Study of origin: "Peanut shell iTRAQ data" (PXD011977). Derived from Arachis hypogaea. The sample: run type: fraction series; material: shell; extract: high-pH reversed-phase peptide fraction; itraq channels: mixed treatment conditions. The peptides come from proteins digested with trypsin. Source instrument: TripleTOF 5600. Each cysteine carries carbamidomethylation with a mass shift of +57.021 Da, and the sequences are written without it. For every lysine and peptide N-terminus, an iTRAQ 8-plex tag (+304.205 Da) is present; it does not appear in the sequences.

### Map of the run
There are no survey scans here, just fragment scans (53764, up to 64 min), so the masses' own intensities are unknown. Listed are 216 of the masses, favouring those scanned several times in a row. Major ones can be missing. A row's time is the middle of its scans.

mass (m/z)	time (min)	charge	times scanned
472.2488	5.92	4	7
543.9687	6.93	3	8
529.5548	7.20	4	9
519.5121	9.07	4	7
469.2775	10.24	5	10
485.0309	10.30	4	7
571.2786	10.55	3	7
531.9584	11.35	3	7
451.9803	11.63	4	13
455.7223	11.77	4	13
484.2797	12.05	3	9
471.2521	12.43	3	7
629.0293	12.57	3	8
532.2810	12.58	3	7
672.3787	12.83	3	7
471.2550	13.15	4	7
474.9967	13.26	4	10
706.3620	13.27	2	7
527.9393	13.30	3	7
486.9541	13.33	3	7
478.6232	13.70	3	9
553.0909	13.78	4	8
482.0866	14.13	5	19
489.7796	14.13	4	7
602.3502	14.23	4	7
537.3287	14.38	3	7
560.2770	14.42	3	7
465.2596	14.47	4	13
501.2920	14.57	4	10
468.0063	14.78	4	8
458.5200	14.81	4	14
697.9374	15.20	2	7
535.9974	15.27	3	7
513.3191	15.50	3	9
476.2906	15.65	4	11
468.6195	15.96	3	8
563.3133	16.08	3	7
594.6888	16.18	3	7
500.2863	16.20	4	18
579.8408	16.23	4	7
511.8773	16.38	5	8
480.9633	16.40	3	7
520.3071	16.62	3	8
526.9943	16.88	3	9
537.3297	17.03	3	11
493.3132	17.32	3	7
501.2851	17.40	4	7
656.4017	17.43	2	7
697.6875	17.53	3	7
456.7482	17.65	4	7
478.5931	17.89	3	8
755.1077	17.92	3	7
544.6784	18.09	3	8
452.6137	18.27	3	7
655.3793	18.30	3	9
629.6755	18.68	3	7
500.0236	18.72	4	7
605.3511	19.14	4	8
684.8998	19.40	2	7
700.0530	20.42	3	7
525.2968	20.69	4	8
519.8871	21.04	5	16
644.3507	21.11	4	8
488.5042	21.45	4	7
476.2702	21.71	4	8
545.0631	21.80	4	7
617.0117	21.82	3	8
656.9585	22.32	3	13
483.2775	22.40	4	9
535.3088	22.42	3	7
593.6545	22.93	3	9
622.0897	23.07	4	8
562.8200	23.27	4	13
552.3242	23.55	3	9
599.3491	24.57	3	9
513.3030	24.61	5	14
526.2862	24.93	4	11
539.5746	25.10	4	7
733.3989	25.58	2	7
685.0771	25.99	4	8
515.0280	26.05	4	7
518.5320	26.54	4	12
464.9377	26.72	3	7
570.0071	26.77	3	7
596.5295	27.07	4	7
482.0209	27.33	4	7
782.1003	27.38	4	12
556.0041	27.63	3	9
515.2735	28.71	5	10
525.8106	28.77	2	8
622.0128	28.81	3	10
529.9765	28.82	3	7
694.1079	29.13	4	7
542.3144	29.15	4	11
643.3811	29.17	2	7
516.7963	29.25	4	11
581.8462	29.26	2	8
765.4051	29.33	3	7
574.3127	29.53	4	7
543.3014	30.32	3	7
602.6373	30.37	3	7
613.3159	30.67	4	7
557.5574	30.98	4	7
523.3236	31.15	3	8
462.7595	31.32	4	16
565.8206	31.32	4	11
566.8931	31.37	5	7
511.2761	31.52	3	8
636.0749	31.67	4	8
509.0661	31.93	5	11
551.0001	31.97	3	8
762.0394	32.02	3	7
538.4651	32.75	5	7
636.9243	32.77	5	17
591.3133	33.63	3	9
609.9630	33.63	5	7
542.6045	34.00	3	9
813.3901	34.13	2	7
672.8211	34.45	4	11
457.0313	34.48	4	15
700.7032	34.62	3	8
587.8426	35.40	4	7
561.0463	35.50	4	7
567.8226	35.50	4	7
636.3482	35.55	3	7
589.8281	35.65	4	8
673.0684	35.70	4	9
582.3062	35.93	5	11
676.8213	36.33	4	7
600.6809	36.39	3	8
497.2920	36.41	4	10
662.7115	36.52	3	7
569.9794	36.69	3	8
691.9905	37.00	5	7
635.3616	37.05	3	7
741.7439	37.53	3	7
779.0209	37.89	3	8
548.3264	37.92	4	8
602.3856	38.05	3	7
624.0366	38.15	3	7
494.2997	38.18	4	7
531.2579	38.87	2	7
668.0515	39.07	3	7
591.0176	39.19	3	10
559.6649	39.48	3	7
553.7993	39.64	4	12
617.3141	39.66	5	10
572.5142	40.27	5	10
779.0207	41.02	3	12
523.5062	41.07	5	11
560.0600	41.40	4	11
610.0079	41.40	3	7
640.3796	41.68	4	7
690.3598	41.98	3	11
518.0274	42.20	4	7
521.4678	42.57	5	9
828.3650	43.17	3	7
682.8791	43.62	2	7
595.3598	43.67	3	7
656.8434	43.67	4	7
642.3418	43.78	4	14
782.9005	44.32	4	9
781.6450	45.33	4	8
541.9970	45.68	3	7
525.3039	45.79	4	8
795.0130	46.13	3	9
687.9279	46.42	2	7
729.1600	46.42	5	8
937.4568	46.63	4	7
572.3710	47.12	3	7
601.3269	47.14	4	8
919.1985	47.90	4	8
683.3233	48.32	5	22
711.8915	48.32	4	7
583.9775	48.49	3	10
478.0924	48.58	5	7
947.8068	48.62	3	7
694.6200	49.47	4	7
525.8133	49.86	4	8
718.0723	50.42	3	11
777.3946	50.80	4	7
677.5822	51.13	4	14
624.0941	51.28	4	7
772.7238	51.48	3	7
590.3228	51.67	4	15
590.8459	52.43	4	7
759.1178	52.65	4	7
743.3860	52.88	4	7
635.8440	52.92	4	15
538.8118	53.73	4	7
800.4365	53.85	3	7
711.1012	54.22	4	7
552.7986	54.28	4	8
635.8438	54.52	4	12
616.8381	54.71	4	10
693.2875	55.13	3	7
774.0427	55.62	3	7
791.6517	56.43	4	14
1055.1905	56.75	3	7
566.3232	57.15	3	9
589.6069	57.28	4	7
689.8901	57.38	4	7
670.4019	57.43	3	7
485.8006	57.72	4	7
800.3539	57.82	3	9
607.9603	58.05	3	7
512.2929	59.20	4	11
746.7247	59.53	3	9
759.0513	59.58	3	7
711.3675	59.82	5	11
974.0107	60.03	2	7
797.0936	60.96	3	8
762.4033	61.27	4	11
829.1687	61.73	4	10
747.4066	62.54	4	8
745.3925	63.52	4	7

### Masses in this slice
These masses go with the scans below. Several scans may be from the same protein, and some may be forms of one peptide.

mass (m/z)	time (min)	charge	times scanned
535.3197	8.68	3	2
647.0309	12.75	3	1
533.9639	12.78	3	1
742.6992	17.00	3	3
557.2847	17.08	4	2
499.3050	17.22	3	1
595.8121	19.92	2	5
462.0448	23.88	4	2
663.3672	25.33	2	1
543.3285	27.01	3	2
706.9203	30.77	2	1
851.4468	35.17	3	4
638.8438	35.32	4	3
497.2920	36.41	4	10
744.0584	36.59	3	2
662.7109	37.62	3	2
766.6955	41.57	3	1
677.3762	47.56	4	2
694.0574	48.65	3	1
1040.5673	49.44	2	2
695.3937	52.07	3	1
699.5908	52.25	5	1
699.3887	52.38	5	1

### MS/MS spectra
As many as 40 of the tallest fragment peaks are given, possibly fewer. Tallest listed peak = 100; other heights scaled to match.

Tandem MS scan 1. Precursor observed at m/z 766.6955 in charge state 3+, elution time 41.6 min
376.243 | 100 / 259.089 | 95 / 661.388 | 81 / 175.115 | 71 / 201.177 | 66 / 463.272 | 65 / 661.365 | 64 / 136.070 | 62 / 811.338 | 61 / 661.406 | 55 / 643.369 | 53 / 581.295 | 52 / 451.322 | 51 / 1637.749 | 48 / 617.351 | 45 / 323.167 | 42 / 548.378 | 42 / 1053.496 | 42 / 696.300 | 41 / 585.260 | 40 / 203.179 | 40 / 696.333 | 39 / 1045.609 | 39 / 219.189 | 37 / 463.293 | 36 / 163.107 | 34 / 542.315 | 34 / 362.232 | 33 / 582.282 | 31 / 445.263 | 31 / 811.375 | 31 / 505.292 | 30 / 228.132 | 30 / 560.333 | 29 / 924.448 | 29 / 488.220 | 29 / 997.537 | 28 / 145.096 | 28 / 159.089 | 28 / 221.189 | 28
Interpretation: ASPTPPQFDELDDFAMGR
Probability correct: 90%
Assignments: 376.24 b1, 445.26 b2-H2O, 542.32 b3-H2O, 560.33 b3, 581.30 y5, 643.37 b4-H2O, 661.39 b4, 696.30 y6, 811.34 y7, 1637.75 y14

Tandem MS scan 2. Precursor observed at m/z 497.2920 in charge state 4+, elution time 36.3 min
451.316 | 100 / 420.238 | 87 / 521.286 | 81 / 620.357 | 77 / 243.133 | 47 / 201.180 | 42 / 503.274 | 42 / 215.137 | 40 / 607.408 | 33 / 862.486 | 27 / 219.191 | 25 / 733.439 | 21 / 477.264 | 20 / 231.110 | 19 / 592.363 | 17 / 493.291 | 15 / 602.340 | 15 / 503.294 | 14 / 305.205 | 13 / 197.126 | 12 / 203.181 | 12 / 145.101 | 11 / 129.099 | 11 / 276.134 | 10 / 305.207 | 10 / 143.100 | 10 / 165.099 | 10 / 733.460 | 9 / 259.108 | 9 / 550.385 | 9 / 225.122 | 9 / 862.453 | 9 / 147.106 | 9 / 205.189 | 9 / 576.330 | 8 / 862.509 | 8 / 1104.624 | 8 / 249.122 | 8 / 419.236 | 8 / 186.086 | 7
Interpretation: DTVLELEFQGVK
Probability correct: 99%
Assignments: 186.09 int QG, 215.14 int LE-CO, 225.12 int LE-H2O, 243.13 int LE, 276.13 int FQ, 420.24 b1, 451.32 y1, 493.29 a2, 503.27 b2-H2O, 521.29 b2, 550.39 y2, 592.36 a3, 602.34 b3-H2O, 607.41 y3, 620.36 b3, 733.44 b4, 862.49 b5, 1104.62 b7

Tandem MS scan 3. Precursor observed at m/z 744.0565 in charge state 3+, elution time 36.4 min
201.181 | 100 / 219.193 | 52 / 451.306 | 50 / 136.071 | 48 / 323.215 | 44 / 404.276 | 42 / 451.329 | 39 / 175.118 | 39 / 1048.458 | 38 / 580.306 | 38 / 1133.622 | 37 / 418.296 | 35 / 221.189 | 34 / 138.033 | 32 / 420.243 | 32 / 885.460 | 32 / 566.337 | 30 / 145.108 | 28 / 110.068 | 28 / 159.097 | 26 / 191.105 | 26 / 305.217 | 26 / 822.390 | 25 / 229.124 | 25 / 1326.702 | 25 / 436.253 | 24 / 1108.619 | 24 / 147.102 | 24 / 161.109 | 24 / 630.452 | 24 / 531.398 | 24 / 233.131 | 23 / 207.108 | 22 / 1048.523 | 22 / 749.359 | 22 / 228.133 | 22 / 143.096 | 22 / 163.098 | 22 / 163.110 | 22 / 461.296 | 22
Interpretation: no peptide assigned

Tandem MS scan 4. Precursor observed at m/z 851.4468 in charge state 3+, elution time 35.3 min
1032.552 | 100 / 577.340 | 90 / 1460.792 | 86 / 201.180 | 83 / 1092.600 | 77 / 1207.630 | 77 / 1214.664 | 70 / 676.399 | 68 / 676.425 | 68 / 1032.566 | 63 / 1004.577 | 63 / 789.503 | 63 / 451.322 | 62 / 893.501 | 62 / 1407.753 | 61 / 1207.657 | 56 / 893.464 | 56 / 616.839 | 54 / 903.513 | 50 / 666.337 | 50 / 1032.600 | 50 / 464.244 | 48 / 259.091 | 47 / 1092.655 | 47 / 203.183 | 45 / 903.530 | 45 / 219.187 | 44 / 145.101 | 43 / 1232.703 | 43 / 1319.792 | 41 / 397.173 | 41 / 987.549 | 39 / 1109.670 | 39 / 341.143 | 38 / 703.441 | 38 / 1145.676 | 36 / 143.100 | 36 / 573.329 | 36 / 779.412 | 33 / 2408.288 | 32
Interpretation: RIEAEELSLDSSEIVITSTR
Probability correct: 99%
Assignments: 464.24 y4, 573.33 b7 2+, 577.34 y5, 616.84 b8 2+, 676.40 y6, 703.44 b3, 903.51 b5, 987.55 y9-H2O, 1032.57 b6, 1092.60 y10, 1207.63 y11, 1214.66 b8-H2O, 1407.75 y13, 1460.79 b10

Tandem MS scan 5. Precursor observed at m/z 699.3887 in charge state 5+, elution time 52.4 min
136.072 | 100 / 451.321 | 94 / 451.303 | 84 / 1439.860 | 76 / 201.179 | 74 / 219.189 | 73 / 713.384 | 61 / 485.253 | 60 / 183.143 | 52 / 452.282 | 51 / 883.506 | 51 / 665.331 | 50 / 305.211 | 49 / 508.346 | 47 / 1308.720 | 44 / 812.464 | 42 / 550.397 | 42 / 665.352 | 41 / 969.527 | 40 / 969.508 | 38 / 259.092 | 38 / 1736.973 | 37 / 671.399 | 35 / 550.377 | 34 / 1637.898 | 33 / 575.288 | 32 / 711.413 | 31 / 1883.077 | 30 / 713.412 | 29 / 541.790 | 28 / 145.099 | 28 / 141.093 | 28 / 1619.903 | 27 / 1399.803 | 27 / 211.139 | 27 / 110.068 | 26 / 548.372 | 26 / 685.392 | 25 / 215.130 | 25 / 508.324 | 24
Interpretation: SASDPNKIESVFPLPISNYFQVK
Probability correct: 90%
Assignments: 305.21 cleaved tag, 451.32 y1, 550.38 y2, 665.33 b4, 711.41 b8 2+, 1308.72 b7, 1399.80 y9, 1619.90 b10-H2O, 1637.90 b10, 1736.97 b11

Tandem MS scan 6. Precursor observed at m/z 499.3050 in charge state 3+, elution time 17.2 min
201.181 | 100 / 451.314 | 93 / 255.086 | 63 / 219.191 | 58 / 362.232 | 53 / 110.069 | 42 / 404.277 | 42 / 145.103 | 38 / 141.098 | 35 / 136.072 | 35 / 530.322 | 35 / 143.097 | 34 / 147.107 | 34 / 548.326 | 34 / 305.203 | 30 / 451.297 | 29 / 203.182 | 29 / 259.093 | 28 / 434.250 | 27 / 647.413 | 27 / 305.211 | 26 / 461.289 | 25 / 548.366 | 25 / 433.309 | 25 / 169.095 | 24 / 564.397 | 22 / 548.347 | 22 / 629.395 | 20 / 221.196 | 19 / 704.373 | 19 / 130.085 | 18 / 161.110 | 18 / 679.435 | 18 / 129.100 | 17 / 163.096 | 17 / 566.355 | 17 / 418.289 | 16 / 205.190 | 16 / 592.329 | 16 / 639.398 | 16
Interpretation: GVSVPALDK isolated at M+2
Probability correct: 99%
Assignments: 305.21 cleaved tag, 362.23 b1, 433.31 a2, 451.31 y1, 530.32 b3-H2O, 548.33 b3, 566.36 y2, 629.40 b4-H2O, 647.41 b4, 679.44 y3

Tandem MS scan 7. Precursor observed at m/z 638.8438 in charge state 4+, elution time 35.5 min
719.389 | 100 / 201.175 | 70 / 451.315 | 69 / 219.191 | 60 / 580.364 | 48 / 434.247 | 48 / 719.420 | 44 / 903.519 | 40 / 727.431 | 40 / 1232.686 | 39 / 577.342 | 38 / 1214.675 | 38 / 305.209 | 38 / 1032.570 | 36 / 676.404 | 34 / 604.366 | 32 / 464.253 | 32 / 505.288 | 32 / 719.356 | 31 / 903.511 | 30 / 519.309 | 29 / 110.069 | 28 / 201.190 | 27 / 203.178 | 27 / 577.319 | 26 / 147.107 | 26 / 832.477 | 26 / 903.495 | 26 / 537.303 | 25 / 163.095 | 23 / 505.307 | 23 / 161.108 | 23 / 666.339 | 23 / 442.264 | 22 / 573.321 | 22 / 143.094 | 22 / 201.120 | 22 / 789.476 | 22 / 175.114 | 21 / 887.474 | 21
The same neutral mass as scan 4, at another charge and at about the same time. Recurring here: scan 4's b5, b6, b7 2+, y4, y5 and y6.
Interpretation: RIEAEELSLDSSEIVITSTR
Probability correct: 90%
Assignments: 464.25 y4, 573.32 b7 2+, 577.34 y5, 676.40 y6, 789.48 y7, 903.52 b5, 1032.57 b6, 1214.68 b8-H2O, 1232.69 b8
Likely co-fragmented peptide: EAVDIAVNAFEK, 3+, precursor 638.69. Ions: 580.36 y2, 604.37 b3, 719.39 b4, 727.43 y3, 832.48 b5, 903.51 b6

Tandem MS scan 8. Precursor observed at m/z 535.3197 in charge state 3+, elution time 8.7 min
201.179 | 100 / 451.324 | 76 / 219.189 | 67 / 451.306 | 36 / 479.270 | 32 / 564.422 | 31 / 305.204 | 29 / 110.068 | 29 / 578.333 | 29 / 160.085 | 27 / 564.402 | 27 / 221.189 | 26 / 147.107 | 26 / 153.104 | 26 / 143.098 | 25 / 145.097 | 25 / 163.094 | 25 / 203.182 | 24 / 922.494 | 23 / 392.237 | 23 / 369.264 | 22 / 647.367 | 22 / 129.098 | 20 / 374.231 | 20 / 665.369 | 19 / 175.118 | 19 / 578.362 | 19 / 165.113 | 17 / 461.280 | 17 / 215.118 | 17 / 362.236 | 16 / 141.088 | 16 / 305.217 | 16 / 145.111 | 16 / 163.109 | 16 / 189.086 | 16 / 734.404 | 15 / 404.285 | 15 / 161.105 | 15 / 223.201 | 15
Interpretation: SSVSSSTVLK isolated at M+1
Probability correct: 99%
Assignments: 392.24 b1, 451.32 y1, 461.28 y6-NH3 2+, 479.27 b2, 564.40 y2, 578.33 b3, 647.37 b4-H2O, 665.37 b4, 734.40 b5-H2O, 922.49 b7-H2O

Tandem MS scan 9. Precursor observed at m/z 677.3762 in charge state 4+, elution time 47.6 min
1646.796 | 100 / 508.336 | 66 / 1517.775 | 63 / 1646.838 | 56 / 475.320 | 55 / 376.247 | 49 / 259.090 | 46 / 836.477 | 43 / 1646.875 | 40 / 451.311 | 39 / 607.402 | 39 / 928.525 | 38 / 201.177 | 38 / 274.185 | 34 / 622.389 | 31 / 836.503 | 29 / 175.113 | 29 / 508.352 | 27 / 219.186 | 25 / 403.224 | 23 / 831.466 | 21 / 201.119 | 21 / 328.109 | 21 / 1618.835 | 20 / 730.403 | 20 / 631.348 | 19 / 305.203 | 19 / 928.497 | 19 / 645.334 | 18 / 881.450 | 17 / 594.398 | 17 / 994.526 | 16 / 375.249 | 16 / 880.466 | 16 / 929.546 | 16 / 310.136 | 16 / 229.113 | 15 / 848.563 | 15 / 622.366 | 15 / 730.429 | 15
Interpretation: EVLQREDDLN(deam)EIVQLVGK
Probability correct: 80%
Assignments: 451.31 y1, 508.34 y2, 607.40 y3, 645.33 b8 2+, 848.56 y5, 880.47 b12 2+, 1517.78 b10, 1646.84 b11

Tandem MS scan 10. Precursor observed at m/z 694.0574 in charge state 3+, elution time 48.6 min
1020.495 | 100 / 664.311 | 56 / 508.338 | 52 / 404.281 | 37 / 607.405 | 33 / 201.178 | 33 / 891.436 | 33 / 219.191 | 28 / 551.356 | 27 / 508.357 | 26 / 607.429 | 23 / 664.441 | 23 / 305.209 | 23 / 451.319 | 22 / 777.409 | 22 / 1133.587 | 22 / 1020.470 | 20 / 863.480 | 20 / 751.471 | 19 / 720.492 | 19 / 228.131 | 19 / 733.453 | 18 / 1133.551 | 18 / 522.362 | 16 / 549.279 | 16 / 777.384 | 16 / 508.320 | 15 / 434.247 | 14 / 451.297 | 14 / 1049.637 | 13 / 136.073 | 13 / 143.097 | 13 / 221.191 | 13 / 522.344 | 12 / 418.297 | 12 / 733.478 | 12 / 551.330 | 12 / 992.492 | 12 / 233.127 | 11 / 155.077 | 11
Interpretation: EDDLNEIVQLVGK
Probability correct: 99%
Assignments: 305.21 cleaved tag, 434.25 b1, 451.32 y1, 508.34 y2, 522.34 y7-NH3 2+, 549.28 b2, 607.41 y3, 664.31 b3, 720.49 y4, 777.38 b4, 891.44 b5, 1020.47 b6, 1133.55 b7

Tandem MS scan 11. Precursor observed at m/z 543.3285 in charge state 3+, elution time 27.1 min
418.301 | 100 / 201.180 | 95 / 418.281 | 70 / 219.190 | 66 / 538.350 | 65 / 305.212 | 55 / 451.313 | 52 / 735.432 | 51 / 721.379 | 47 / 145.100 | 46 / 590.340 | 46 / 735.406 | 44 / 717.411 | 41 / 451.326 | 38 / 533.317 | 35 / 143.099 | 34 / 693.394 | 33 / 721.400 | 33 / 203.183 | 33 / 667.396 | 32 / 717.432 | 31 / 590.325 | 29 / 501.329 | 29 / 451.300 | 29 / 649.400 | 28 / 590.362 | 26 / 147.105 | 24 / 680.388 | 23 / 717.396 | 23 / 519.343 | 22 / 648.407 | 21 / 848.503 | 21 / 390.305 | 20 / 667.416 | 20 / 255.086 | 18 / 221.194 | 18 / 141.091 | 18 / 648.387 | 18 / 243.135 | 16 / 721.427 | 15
Interpretation: LTESLLESK
Probability correct: 99%
Assignments: 305.21 cleaved tag, 390.31 a1, 418.30 b1, 451.31 y1, 501.33 b2-H2O, 519.34 b2, 538.35 y2, 648.39 b3, 667.40 y3, 717.41 b4-H2O, 735.43 b4, 848.50 b5

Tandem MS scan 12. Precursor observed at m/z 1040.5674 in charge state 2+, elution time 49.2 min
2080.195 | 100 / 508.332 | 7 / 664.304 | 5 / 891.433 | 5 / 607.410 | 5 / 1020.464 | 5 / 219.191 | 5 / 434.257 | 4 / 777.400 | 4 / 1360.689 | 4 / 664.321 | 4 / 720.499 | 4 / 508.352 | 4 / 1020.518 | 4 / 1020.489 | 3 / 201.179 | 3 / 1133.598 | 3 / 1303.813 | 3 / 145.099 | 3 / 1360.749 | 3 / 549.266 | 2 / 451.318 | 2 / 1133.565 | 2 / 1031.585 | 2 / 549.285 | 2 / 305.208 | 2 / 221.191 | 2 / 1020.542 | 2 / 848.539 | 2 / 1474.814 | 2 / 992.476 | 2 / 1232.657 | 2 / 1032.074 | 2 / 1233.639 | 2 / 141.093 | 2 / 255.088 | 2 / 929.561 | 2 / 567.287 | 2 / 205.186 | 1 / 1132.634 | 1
Same neutral mass as scan 10, at another charge. Recurring here: that scan's b4, b5, b6, b7, y1, y2, y3 and y4.
Interpretation: EDDLNEIVQLVGK
Probability correct: 99%
Assignments: 434.26 b1, 451.32 y1, 508.33 y2, 549.29 b2, 607.41 y3, 664.30 b3, 720.50 y4, 777.40 b4, 848.54 y5, 891.43 b5, 1020.49 b6, 1031.59 parent-H2O 2+, 1032.07 parent-NH3 2+, 1133.57 b7, 1303.81 y9, 1360.69 b9

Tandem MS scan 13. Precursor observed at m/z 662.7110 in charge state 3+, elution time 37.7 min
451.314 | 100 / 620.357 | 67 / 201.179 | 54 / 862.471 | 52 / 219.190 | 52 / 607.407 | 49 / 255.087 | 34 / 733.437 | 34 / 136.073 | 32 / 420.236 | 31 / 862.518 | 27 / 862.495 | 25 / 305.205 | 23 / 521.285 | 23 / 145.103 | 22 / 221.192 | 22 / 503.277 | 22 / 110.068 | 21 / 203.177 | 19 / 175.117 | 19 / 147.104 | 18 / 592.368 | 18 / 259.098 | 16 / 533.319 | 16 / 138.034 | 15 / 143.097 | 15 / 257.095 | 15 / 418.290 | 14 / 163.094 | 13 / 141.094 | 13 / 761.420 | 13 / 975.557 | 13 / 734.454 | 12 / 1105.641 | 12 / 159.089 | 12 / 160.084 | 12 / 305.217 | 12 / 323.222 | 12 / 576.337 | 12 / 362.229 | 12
Same neutral mass as scan 2, in a different charge state. Shared peaks include that scan's b1, b2, b3, b4, b5, y1 and y3.
Interpretation: DTVLELEFQGVK
Probability correct: 99%
Assignments: 420.24 b1, 451.31 y1, 503.28 b2-H2O, 521.29 b2, 592.37 a3, 607.41 y3, 620.36 b3, 733.44 b4, 862.47 b5, 975.56 b6

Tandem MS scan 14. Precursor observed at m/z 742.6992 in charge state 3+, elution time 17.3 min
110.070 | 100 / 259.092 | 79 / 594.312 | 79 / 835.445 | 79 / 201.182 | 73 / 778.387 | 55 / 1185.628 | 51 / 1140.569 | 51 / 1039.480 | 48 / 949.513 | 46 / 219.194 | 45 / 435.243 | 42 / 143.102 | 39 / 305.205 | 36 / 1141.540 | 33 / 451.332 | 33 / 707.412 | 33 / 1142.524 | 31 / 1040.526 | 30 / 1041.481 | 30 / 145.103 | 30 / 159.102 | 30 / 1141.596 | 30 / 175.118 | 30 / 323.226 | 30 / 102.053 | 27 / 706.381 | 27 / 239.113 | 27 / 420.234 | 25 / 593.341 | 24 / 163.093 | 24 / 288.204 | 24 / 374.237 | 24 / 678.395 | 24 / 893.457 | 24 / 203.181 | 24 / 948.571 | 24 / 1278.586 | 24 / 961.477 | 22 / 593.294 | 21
Interpretation: SSNIEIHTFN(deam)QSQYPR
Probability correct: 20%
Not ruled out: SSN(deam)IEIHTFNQSQYPR, 15%
The site of the modification is ambiguous.
Assignments for the leading candidate: 110.07 H immonium, 175.12 y1, 435.24 y3, 778.39 y6, 835.45 b5, 1141.54 y9, 1278.59 y10

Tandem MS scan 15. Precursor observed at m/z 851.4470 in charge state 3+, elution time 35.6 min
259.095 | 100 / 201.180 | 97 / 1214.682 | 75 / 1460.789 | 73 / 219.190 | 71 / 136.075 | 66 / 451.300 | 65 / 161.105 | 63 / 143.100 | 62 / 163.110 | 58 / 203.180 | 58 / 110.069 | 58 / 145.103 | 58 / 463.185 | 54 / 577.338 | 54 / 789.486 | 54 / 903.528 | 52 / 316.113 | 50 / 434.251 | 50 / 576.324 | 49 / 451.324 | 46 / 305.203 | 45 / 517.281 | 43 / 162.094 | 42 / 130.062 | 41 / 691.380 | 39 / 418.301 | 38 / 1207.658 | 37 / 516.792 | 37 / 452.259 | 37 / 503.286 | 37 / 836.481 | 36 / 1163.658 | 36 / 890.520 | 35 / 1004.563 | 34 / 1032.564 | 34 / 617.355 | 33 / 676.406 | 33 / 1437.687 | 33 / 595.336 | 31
Same precursor as scan 4 and at about the same time. The peaks in common include scan 4's b5, b6, b10, y5 and y6.
Interpretation: RIEAEELSLDSSEIVITSTR
Probability correct: 90%
Assignments: 452.26 b5 2+, 503.29 y9 2+, 516.79 b6 2+, 577.34 y5, 676.41 y6, 789.49 y7, 903.53 b5, 1032.56 b6, 1214.68 b8-H2O, 1460.79 b10

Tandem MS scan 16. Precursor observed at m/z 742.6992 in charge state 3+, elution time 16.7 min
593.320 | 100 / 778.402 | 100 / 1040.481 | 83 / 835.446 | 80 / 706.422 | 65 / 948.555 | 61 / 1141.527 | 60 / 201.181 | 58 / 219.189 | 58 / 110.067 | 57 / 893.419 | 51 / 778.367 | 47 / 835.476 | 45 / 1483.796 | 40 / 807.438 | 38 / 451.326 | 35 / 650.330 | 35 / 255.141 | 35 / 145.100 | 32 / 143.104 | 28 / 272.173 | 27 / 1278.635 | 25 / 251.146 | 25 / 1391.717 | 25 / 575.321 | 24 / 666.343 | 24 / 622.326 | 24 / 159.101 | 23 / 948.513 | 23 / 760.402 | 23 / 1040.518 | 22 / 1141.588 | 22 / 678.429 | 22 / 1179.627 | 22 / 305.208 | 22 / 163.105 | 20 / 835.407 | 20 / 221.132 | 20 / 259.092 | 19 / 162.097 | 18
Interpretation: SSNIEIHTFNQ(deam)SQYPR
Probability correct: 75%
Not ruled out: SSNIEIHTFN(deam)QSQYPR, 25%
The site of the modification is ambiguous.
Assignments for the leading candidate: 255.14 y2-NH3, 272.17 y2, 593.32 b3, 650.33 y5, 835.45 b5, 893.42 y7, 948.51 b6, 1040.48 y8, 1141.53 y9

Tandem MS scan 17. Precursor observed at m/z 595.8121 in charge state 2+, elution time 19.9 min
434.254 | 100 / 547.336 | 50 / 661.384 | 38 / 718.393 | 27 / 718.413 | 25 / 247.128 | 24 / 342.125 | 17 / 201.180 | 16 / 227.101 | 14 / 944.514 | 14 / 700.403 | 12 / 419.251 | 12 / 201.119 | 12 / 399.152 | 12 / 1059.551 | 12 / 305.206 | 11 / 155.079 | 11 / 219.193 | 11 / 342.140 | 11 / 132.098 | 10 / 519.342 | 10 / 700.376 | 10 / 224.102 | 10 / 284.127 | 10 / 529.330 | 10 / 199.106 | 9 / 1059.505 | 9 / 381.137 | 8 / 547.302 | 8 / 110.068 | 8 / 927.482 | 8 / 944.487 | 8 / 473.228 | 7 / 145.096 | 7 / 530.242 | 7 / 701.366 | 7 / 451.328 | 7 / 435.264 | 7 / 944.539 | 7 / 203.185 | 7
Interpretation: EINGPEDL
Probability correct: 99%
Assignments: 199.11 int PE-CO, 227.10 int PE, 247.13 y2, 399.15 int GPED, 434.25 b1, 473.23 y4, 519.34 a2, 529.33 b2-H2O, 530.24 y5, 547.34 b2, 661.38 b3, 700.40 b4-H2O, 701.37 b4-NH3, 718.41 b4, 927.48 b6-NH3, 944.49 b6

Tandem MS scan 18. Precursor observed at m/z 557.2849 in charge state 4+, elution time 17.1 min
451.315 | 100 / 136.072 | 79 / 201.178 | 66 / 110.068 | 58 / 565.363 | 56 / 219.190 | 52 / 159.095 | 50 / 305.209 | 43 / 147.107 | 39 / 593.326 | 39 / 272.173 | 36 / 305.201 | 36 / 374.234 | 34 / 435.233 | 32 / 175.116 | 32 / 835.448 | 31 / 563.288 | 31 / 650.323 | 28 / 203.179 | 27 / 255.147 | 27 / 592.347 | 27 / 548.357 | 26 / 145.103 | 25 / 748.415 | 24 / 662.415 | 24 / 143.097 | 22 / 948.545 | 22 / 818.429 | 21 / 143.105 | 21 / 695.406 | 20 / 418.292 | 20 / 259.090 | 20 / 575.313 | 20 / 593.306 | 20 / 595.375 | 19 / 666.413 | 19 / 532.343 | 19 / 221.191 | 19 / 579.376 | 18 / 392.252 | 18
Interpretation: SSNIEIHTFNQSQYPR isolated at M+1
Probability correct: 80%
Not ruled out: SSNIEIHTFN(deam)QSQYPR, 5%
The extra dalton could be deamidation or an isotope peak.
Assignments for the leading candidate: 175.12 y1, 255.15 y2-NH3, 272.17 y2, 392.25 b1, 435.23 y3, 563.29 y4, 575.31 b3-H2O, 593.33 b3, 650.32 y5, 818.43 b5-NH3, 835.45 b5, 948.55 b6

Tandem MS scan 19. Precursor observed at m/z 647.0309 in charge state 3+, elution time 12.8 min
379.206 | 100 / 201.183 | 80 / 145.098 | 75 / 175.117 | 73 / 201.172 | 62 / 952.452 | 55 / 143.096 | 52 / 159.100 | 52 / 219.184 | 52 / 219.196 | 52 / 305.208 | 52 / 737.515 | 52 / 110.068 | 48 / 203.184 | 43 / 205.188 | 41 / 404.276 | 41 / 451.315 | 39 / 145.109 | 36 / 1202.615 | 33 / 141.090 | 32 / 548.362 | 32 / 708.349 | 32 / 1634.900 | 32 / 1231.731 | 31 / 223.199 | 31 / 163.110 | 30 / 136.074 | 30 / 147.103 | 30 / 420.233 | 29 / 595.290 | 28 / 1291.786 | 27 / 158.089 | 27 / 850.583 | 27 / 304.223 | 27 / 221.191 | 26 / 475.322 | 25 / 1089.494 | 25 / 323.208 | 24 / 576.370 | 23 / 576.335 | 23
Interpretation: KLHEDLTN(deam)GFR
Probability correct: 98%
Assignments: 175.12 y1, 379.21 y3, 595.29 y5, 737.52 b1, 850.58 b2, 952.45 y8, 1089.49 y9, 1231.73 b5

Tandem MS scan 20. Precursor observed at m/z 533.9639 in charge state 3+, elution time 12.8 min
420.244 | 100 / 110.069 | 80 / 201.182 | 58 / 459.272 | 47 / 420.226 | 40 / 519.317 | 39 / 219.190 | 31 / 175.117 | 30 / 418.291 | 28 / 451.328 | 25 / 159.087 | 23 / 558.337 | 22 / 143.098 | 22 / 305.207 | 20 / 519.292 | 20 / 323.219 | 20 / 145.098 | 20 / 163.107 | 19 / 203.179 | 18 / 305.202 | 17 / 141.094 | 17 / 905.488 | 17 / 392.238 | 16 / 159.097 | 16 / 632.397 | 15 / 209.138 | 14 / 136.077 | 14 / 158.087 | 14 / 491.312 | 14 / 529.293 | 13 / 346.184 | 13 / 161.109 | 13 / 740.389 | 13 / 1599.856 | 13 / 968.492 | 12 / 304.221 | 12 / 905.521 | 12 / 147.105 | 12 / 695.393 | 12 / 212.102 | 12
Interpretation: DVLSGEHVLGNR
Probability correct: 99%
Assignments: 110.07 H immonium, 175.12 y1, 346.18 y3, 392.24 a1, 420.24 b1, 459.27 y4, 491.31 a2, 519.32 b2, 558.34 y5, 632.40 b3, 695.39 y6, 905.49 b6, 968.49 y9

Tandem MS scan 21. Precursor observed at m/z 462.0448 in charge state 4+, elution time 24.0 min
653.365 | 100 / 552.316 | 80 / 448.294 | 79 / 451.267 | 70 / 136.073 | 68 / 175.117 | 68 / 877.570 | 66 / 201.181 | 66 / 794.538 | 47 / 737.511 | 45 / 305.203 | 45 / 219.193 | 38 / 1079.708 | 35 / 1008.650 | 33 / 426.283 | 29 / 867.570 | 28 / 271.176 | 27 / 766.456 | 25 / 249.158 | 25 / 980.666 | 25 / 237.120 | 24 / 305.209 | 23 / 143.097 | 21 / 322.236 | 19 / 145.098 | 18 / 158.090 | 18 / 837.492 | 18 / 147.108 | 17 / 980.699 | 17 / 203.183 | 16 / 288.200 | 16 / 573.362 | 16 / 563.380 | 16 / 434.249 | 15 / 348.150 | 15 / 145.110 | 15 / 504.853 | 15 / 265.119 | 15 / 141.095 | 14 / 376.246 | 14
Interpretation: KGTIALTTYLR
Probability correct: 99%
Assignments: 158.09 y1-NH3, 175.12 y1, 265.12 int TY, 271.18 y2-NH3, 288.20 y2, 448.29 b3 2+, 451.27 y3, 552.32 y4, 653.37 y5, 737.51 b1, 766.46 y6, 794.54 b2, 837.49 y7, 867.57 a3, 877.57 b3-H2O, 1008.65 b4, 1079.71 b5

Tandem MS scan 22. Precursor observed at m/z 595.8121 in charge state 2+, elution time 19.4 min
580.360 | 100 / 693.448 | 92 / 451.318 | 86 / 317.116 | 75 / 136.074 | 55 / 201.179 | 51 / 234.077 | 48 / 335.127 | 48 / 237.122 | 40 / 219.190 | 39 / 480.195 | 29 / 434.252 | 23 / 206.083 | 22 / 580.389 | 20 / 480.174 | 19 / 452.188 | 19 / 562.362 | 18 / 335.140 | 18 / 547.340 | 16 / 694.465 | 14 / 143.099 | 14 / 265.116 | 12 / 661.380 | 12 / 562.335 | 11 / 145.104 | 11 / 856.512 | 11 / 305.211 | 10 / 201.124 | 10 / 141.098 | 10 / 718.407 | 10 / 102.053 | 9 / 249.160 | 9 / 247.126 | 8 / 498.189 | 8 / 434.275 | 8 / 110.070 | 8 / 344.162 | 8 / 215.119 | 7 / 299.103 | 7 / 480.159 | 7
The same precursor as scan 17. The peaks in common include that scan's b1, b2, b3, b4 and y2.
Interpretation: EINGPEDL
Probability correct: 90%
Assignments: 102.05 E immonium, 247.13 y2, 305.21 cleaved tag, 434.25 b1, 547.34 b2, 661.38 b3, 718.41 b4

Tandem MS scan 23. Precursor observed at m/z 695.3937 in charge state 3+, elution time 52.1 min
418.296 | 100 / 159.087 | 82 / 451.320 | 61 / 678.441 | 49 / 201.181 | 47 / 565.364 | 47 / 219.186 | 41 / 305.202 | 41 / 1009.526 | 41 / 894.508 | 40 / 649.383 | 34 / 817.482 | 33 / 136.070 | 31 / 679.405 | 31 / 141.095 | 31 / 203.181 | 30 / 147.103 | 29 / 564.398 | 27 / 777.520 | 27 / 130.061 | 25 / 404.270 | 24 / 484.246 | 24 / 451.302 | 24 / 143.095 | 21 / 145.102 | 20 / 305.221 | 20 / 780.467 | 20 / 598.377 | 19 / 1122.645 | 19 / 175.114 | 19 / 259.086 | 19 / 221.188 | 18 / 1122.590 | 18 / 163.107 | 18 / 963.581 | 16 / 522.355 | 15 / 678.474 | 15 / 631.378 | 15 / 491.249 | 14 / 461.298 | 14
Interpretation: IFNTNNLWVNLK
Probability correct: 99%
Assignments: 418.30 b1, 451.32 y1, 564.40 y2, 565.36 b2, 678.44 y3, 679.41 b3, 777.52 y4, 780.47 b4, 894.51 b5, 963.58 y5

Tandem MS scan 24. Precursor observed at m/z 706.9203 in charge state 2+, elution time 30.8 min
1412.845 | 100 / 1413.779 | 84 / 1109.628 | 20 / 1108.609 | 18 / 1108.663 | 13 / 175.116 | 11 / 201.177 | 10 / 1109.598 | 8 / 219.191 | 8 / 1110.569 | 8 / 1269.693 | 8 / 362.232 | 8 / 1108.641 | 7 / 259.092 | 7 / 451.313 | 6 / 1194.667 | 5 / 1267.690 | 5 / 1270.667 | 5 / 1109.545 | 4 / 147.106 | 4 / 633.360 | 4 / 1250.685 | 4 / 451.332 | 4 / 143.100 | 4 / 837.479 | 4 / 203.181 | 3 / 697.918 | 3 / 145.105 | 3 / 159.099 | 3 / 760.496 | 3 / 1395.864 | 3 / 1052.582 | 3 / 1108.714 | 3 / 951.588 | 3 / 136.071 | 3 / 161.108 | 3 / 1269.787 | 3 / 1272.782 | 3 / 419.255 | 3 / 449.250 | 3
Interpretation: GTIALTTYLR
Probability correct: 90%
Assignments: 175.12 y1, 362.23 b1, 697.92 parent-H2O 2+, 760.50 b5, 837.48 y7, 1412.85 parent

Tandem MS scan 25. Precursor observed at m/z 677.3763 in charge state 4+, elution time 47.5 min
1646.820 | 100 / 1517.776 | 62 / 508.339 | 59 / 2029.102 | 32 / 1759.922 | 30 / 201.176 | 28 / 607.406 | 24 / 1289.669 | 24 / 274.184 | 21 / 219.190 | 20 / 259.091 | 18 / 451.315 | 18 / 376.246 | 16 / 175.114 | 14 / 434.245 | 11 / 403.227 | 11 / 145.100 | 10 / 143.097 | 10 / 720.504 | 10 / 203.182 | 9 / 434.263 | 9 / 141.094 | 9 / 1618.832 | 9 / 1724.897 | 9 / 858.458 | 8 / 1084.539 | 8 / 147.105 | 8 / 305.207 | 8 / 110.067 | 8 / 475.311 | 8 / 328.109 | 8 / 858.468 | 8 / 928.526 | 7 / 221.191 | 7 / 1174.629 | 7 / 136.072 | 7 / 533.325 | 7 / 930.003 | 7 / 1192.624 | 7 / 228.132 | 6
Compared with scan 10, this peptide measures about 626.33 Da heavier. Shared peaks include that scan's y1, y2, y3 and y4. Moved by the same mass: that scan's b5 to 1517.78 (b10 here), b6 to 1646.82 (b11 here).
Interpretation: EVLQREDDLN(deam)EIVQLVGK
Probability correct: 95%
Assignments: 434.26 b1, 451.32 y1, 508.34 y2, 533.33 b2, 607.41 y3, 720.50 y4, 930.00 b13 2+, 1174.63 b7, 1289.67 b8, 1517.78 b10, 1618.83 a11, 1646.82 b11, 1759.92 b12

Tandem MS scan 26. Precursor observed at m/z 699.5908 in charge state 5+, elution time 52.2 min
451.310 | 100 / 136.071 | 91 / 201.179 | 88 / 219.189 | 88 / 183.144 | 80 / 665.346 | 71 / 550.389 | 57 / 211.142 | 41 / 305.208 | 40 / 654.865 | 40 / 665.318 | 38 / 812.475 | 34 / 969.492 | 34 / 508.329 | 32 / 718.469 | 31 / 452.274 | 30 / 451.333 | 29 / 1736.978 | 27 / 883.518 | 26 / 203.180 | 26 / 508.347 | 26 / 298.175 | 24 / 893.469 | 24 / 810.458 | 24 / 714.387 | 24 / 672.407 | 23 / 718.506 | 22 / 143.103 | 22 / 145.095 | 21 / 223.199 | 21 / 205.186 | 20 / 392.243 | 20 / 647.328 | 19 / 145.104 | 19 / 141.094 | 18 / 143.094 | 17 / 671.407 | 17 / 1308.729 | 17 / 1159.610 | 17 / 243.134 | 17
Interpretation: SASDPNKIESVFPLPISNYFQVK isolated at M+1
Probability correct: 65%
Not ruled out: SASDPNKIESVFPLPISN(deam)YFQVK, 20%; SASDPNKIESVFPLPISNYFQ(deam)VK, 5%
The extra dalton could be deamidation or an isotope peak.
Assignments for the leading candidate: 298.18 int PIS, 392.24 b1, 451.31 y1, 550.39 y2, 647.33 b4-H2O, 654.87 b7 2+, 665.35 b4, 810.46 b10-H2O 2+, 1308.73 b7, 1736.98 b11

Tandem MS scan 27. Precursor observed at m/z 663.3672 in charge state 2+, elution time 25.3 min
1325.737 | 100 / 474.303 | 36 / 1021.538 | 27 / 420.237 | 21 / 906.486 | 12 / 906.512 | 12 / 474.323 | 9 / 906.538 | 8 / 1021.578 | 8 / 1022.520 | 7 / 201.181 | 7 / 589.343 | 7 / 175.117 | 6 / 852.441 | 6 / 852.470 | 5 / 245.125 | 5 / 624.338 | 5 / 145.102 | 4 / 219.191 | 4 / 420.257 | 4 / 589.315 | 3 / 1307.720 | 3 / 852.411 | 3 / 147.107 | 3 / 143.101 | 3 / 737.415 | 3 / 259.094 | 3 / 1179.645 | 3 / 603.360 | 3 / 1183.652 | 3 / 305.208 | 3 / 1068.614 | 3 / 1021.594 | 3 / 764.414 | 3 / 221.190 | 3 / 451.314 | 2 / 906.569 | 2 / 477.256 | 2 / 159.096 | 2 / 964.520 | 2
Interpretation: N(deam)GFIN(deam)LVSR
Probability correct: 99%
Assignments: 175.12 y1, 245.13 y2-NH3, 420.24 b1, 474.30 y4, 477.26 b2, 624.34 b3, 737.42 b4, 852.44 b5, 906.51 y8, 1325.74 parent

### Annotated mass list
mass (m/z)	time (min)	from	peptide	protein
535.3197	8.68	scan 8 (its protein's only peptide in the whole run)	SSVSSSTVLK isolated at M+1	Microtubule-associated protein (A0A445DNH7) (rests on one peptide)
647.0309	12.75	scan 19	KLHEDLTN(deam)GFR	V-type proton ATPase catalytic subunit A (A0A445DLJ6)
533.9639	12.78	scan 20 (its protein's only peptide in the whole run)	DVLSGEHVLGNR	RRM domain-containing protein (A0A444ZAA2) (rests on one peptide)
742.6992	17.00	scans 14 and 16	SSNIEIHTFNQ(deam)SQYPR (site uncertain)	UTP--glucose-1-phosphate uridylyltransferase (A0A445DQ58)
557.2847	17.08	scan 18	SSNIEIHTFNQSQYPR isolated at M+1 (uncertain)	UTP--glucose-1-phosphate uridylyltransferase (A0A445DQ58)
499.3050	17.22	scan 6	GVSVPALDK isolated at M+2	V-type proton ATPase catalytic subunit A (A0A445DLJ6)
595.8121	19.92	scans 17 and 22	EINGPEDL	UTP--glucose-1-phosphate uridylyltransferase (A0A445DQ58)
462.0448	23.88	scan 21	KGTIALTTYLR	60S ribosomal protein (A0A444YI37)
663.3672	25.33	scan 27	N(deam)GFIN(deam)LVSR	UTP--glucose-1-phosphate uridylyltransferase (A0A445DQ58)
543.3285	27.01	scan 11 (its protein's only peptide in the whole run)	LTESLLESK	Microtubule-associated protein (A0A445DNH7) (rests on one peptide)
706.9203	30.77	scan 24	GTIALTTYLR	60S ribosomal protein (A0A444YI37)
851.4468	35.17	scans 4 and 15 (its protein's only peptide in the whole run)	RIEAEELSLDSSEIVITSTR	Sucrose-phosphate synthase (A0A445EMT6) (rests on one peptide)
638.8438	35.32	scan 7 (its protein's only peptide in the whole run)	RIEAEELSLDSSEIVITSTR	Sucrose-phosphate synthase (A0A445EMT6) (rests on one peptide)
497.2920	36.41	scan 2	DTVLELEFQGVK	V-type proton ATPase catalytic subunit A (A0A445DLJ6)
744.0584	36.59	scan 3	unassigned	-
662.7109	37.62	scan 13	DTVLELEFQGVK	V-type proton ATPase catalytic subunit A (A0A445DLJ6)
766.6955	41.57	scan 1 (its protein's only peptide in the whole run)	ASPTPPQFDELDDFAMGR	J domain-containing protein (A0A445DSV9) (rests on one peptide)
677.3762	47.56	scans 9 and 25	EVLQREDDLN(deam)EIVQLVGK	V-type proton ATPase catalytic subunit A (A0A445DLJ6)
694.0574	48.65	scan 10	EDDLNEIVQLVGK	V-type proton ATPase catalytic subunit A (A0A445DLJ6)
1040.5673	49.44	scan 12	EDDLNEIVQLVGK	V-type proton ATPase catalytic subunit A (A0A445DLJ6)
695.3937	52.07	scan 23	IFNTNNLWVNLK	UTP--glucose-1-phosphate uridylyltransferase (A0A445DQ58)
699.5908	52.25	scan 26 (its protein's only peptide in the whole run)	SASDPNKIESVFPLPISNYFQVK isolated at M+1 (uncertain)	Carbohydrate-binding-like fold protein (A0A445CMQ2) (rests on one peptide)
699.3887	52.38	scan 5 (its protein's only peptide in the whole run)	SASDPNKIESVFPLPISNYFQVK	Carbohydrate-binding-like fold protein (A0A445CMQ2) (rests on one peptide)

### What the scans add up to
- Scans 2, 6, 10, 12, 13, 19 and 25: 5 peptides of V-type proton ATPase catalytic subunit A (Ahy_A04g021649, A0A445DLJ6). These scans cover residues 208-216, 275-286, 568-585 and 690-700 of its 707 residues. Scan 9 may belong here too.
- Scans 8 and 11: 2 peptides of Microtubule-associated protein (Ahy_A03g010796, A0A445DNH7). These scans cover residues 114-122 and 428-437 of its 651 residues.
- Scans 16, 17, 18, 22, 23 and 27: 4 peptides of UTP--glucose-1-phosphate uridylyltransferase (Ahy_A03g011249, A0A445DQ58). These scans cover residues 33-41, 158-173, 297-308 and 468-475 of its 475 residues. Scan 14 may belong here too.
- Scans 21 and 24: 2 peptides of 60S ribosomal protein (Ahy_B06g080446, A0A444YI37). These scans cover residues 22-32 of its 232 residues.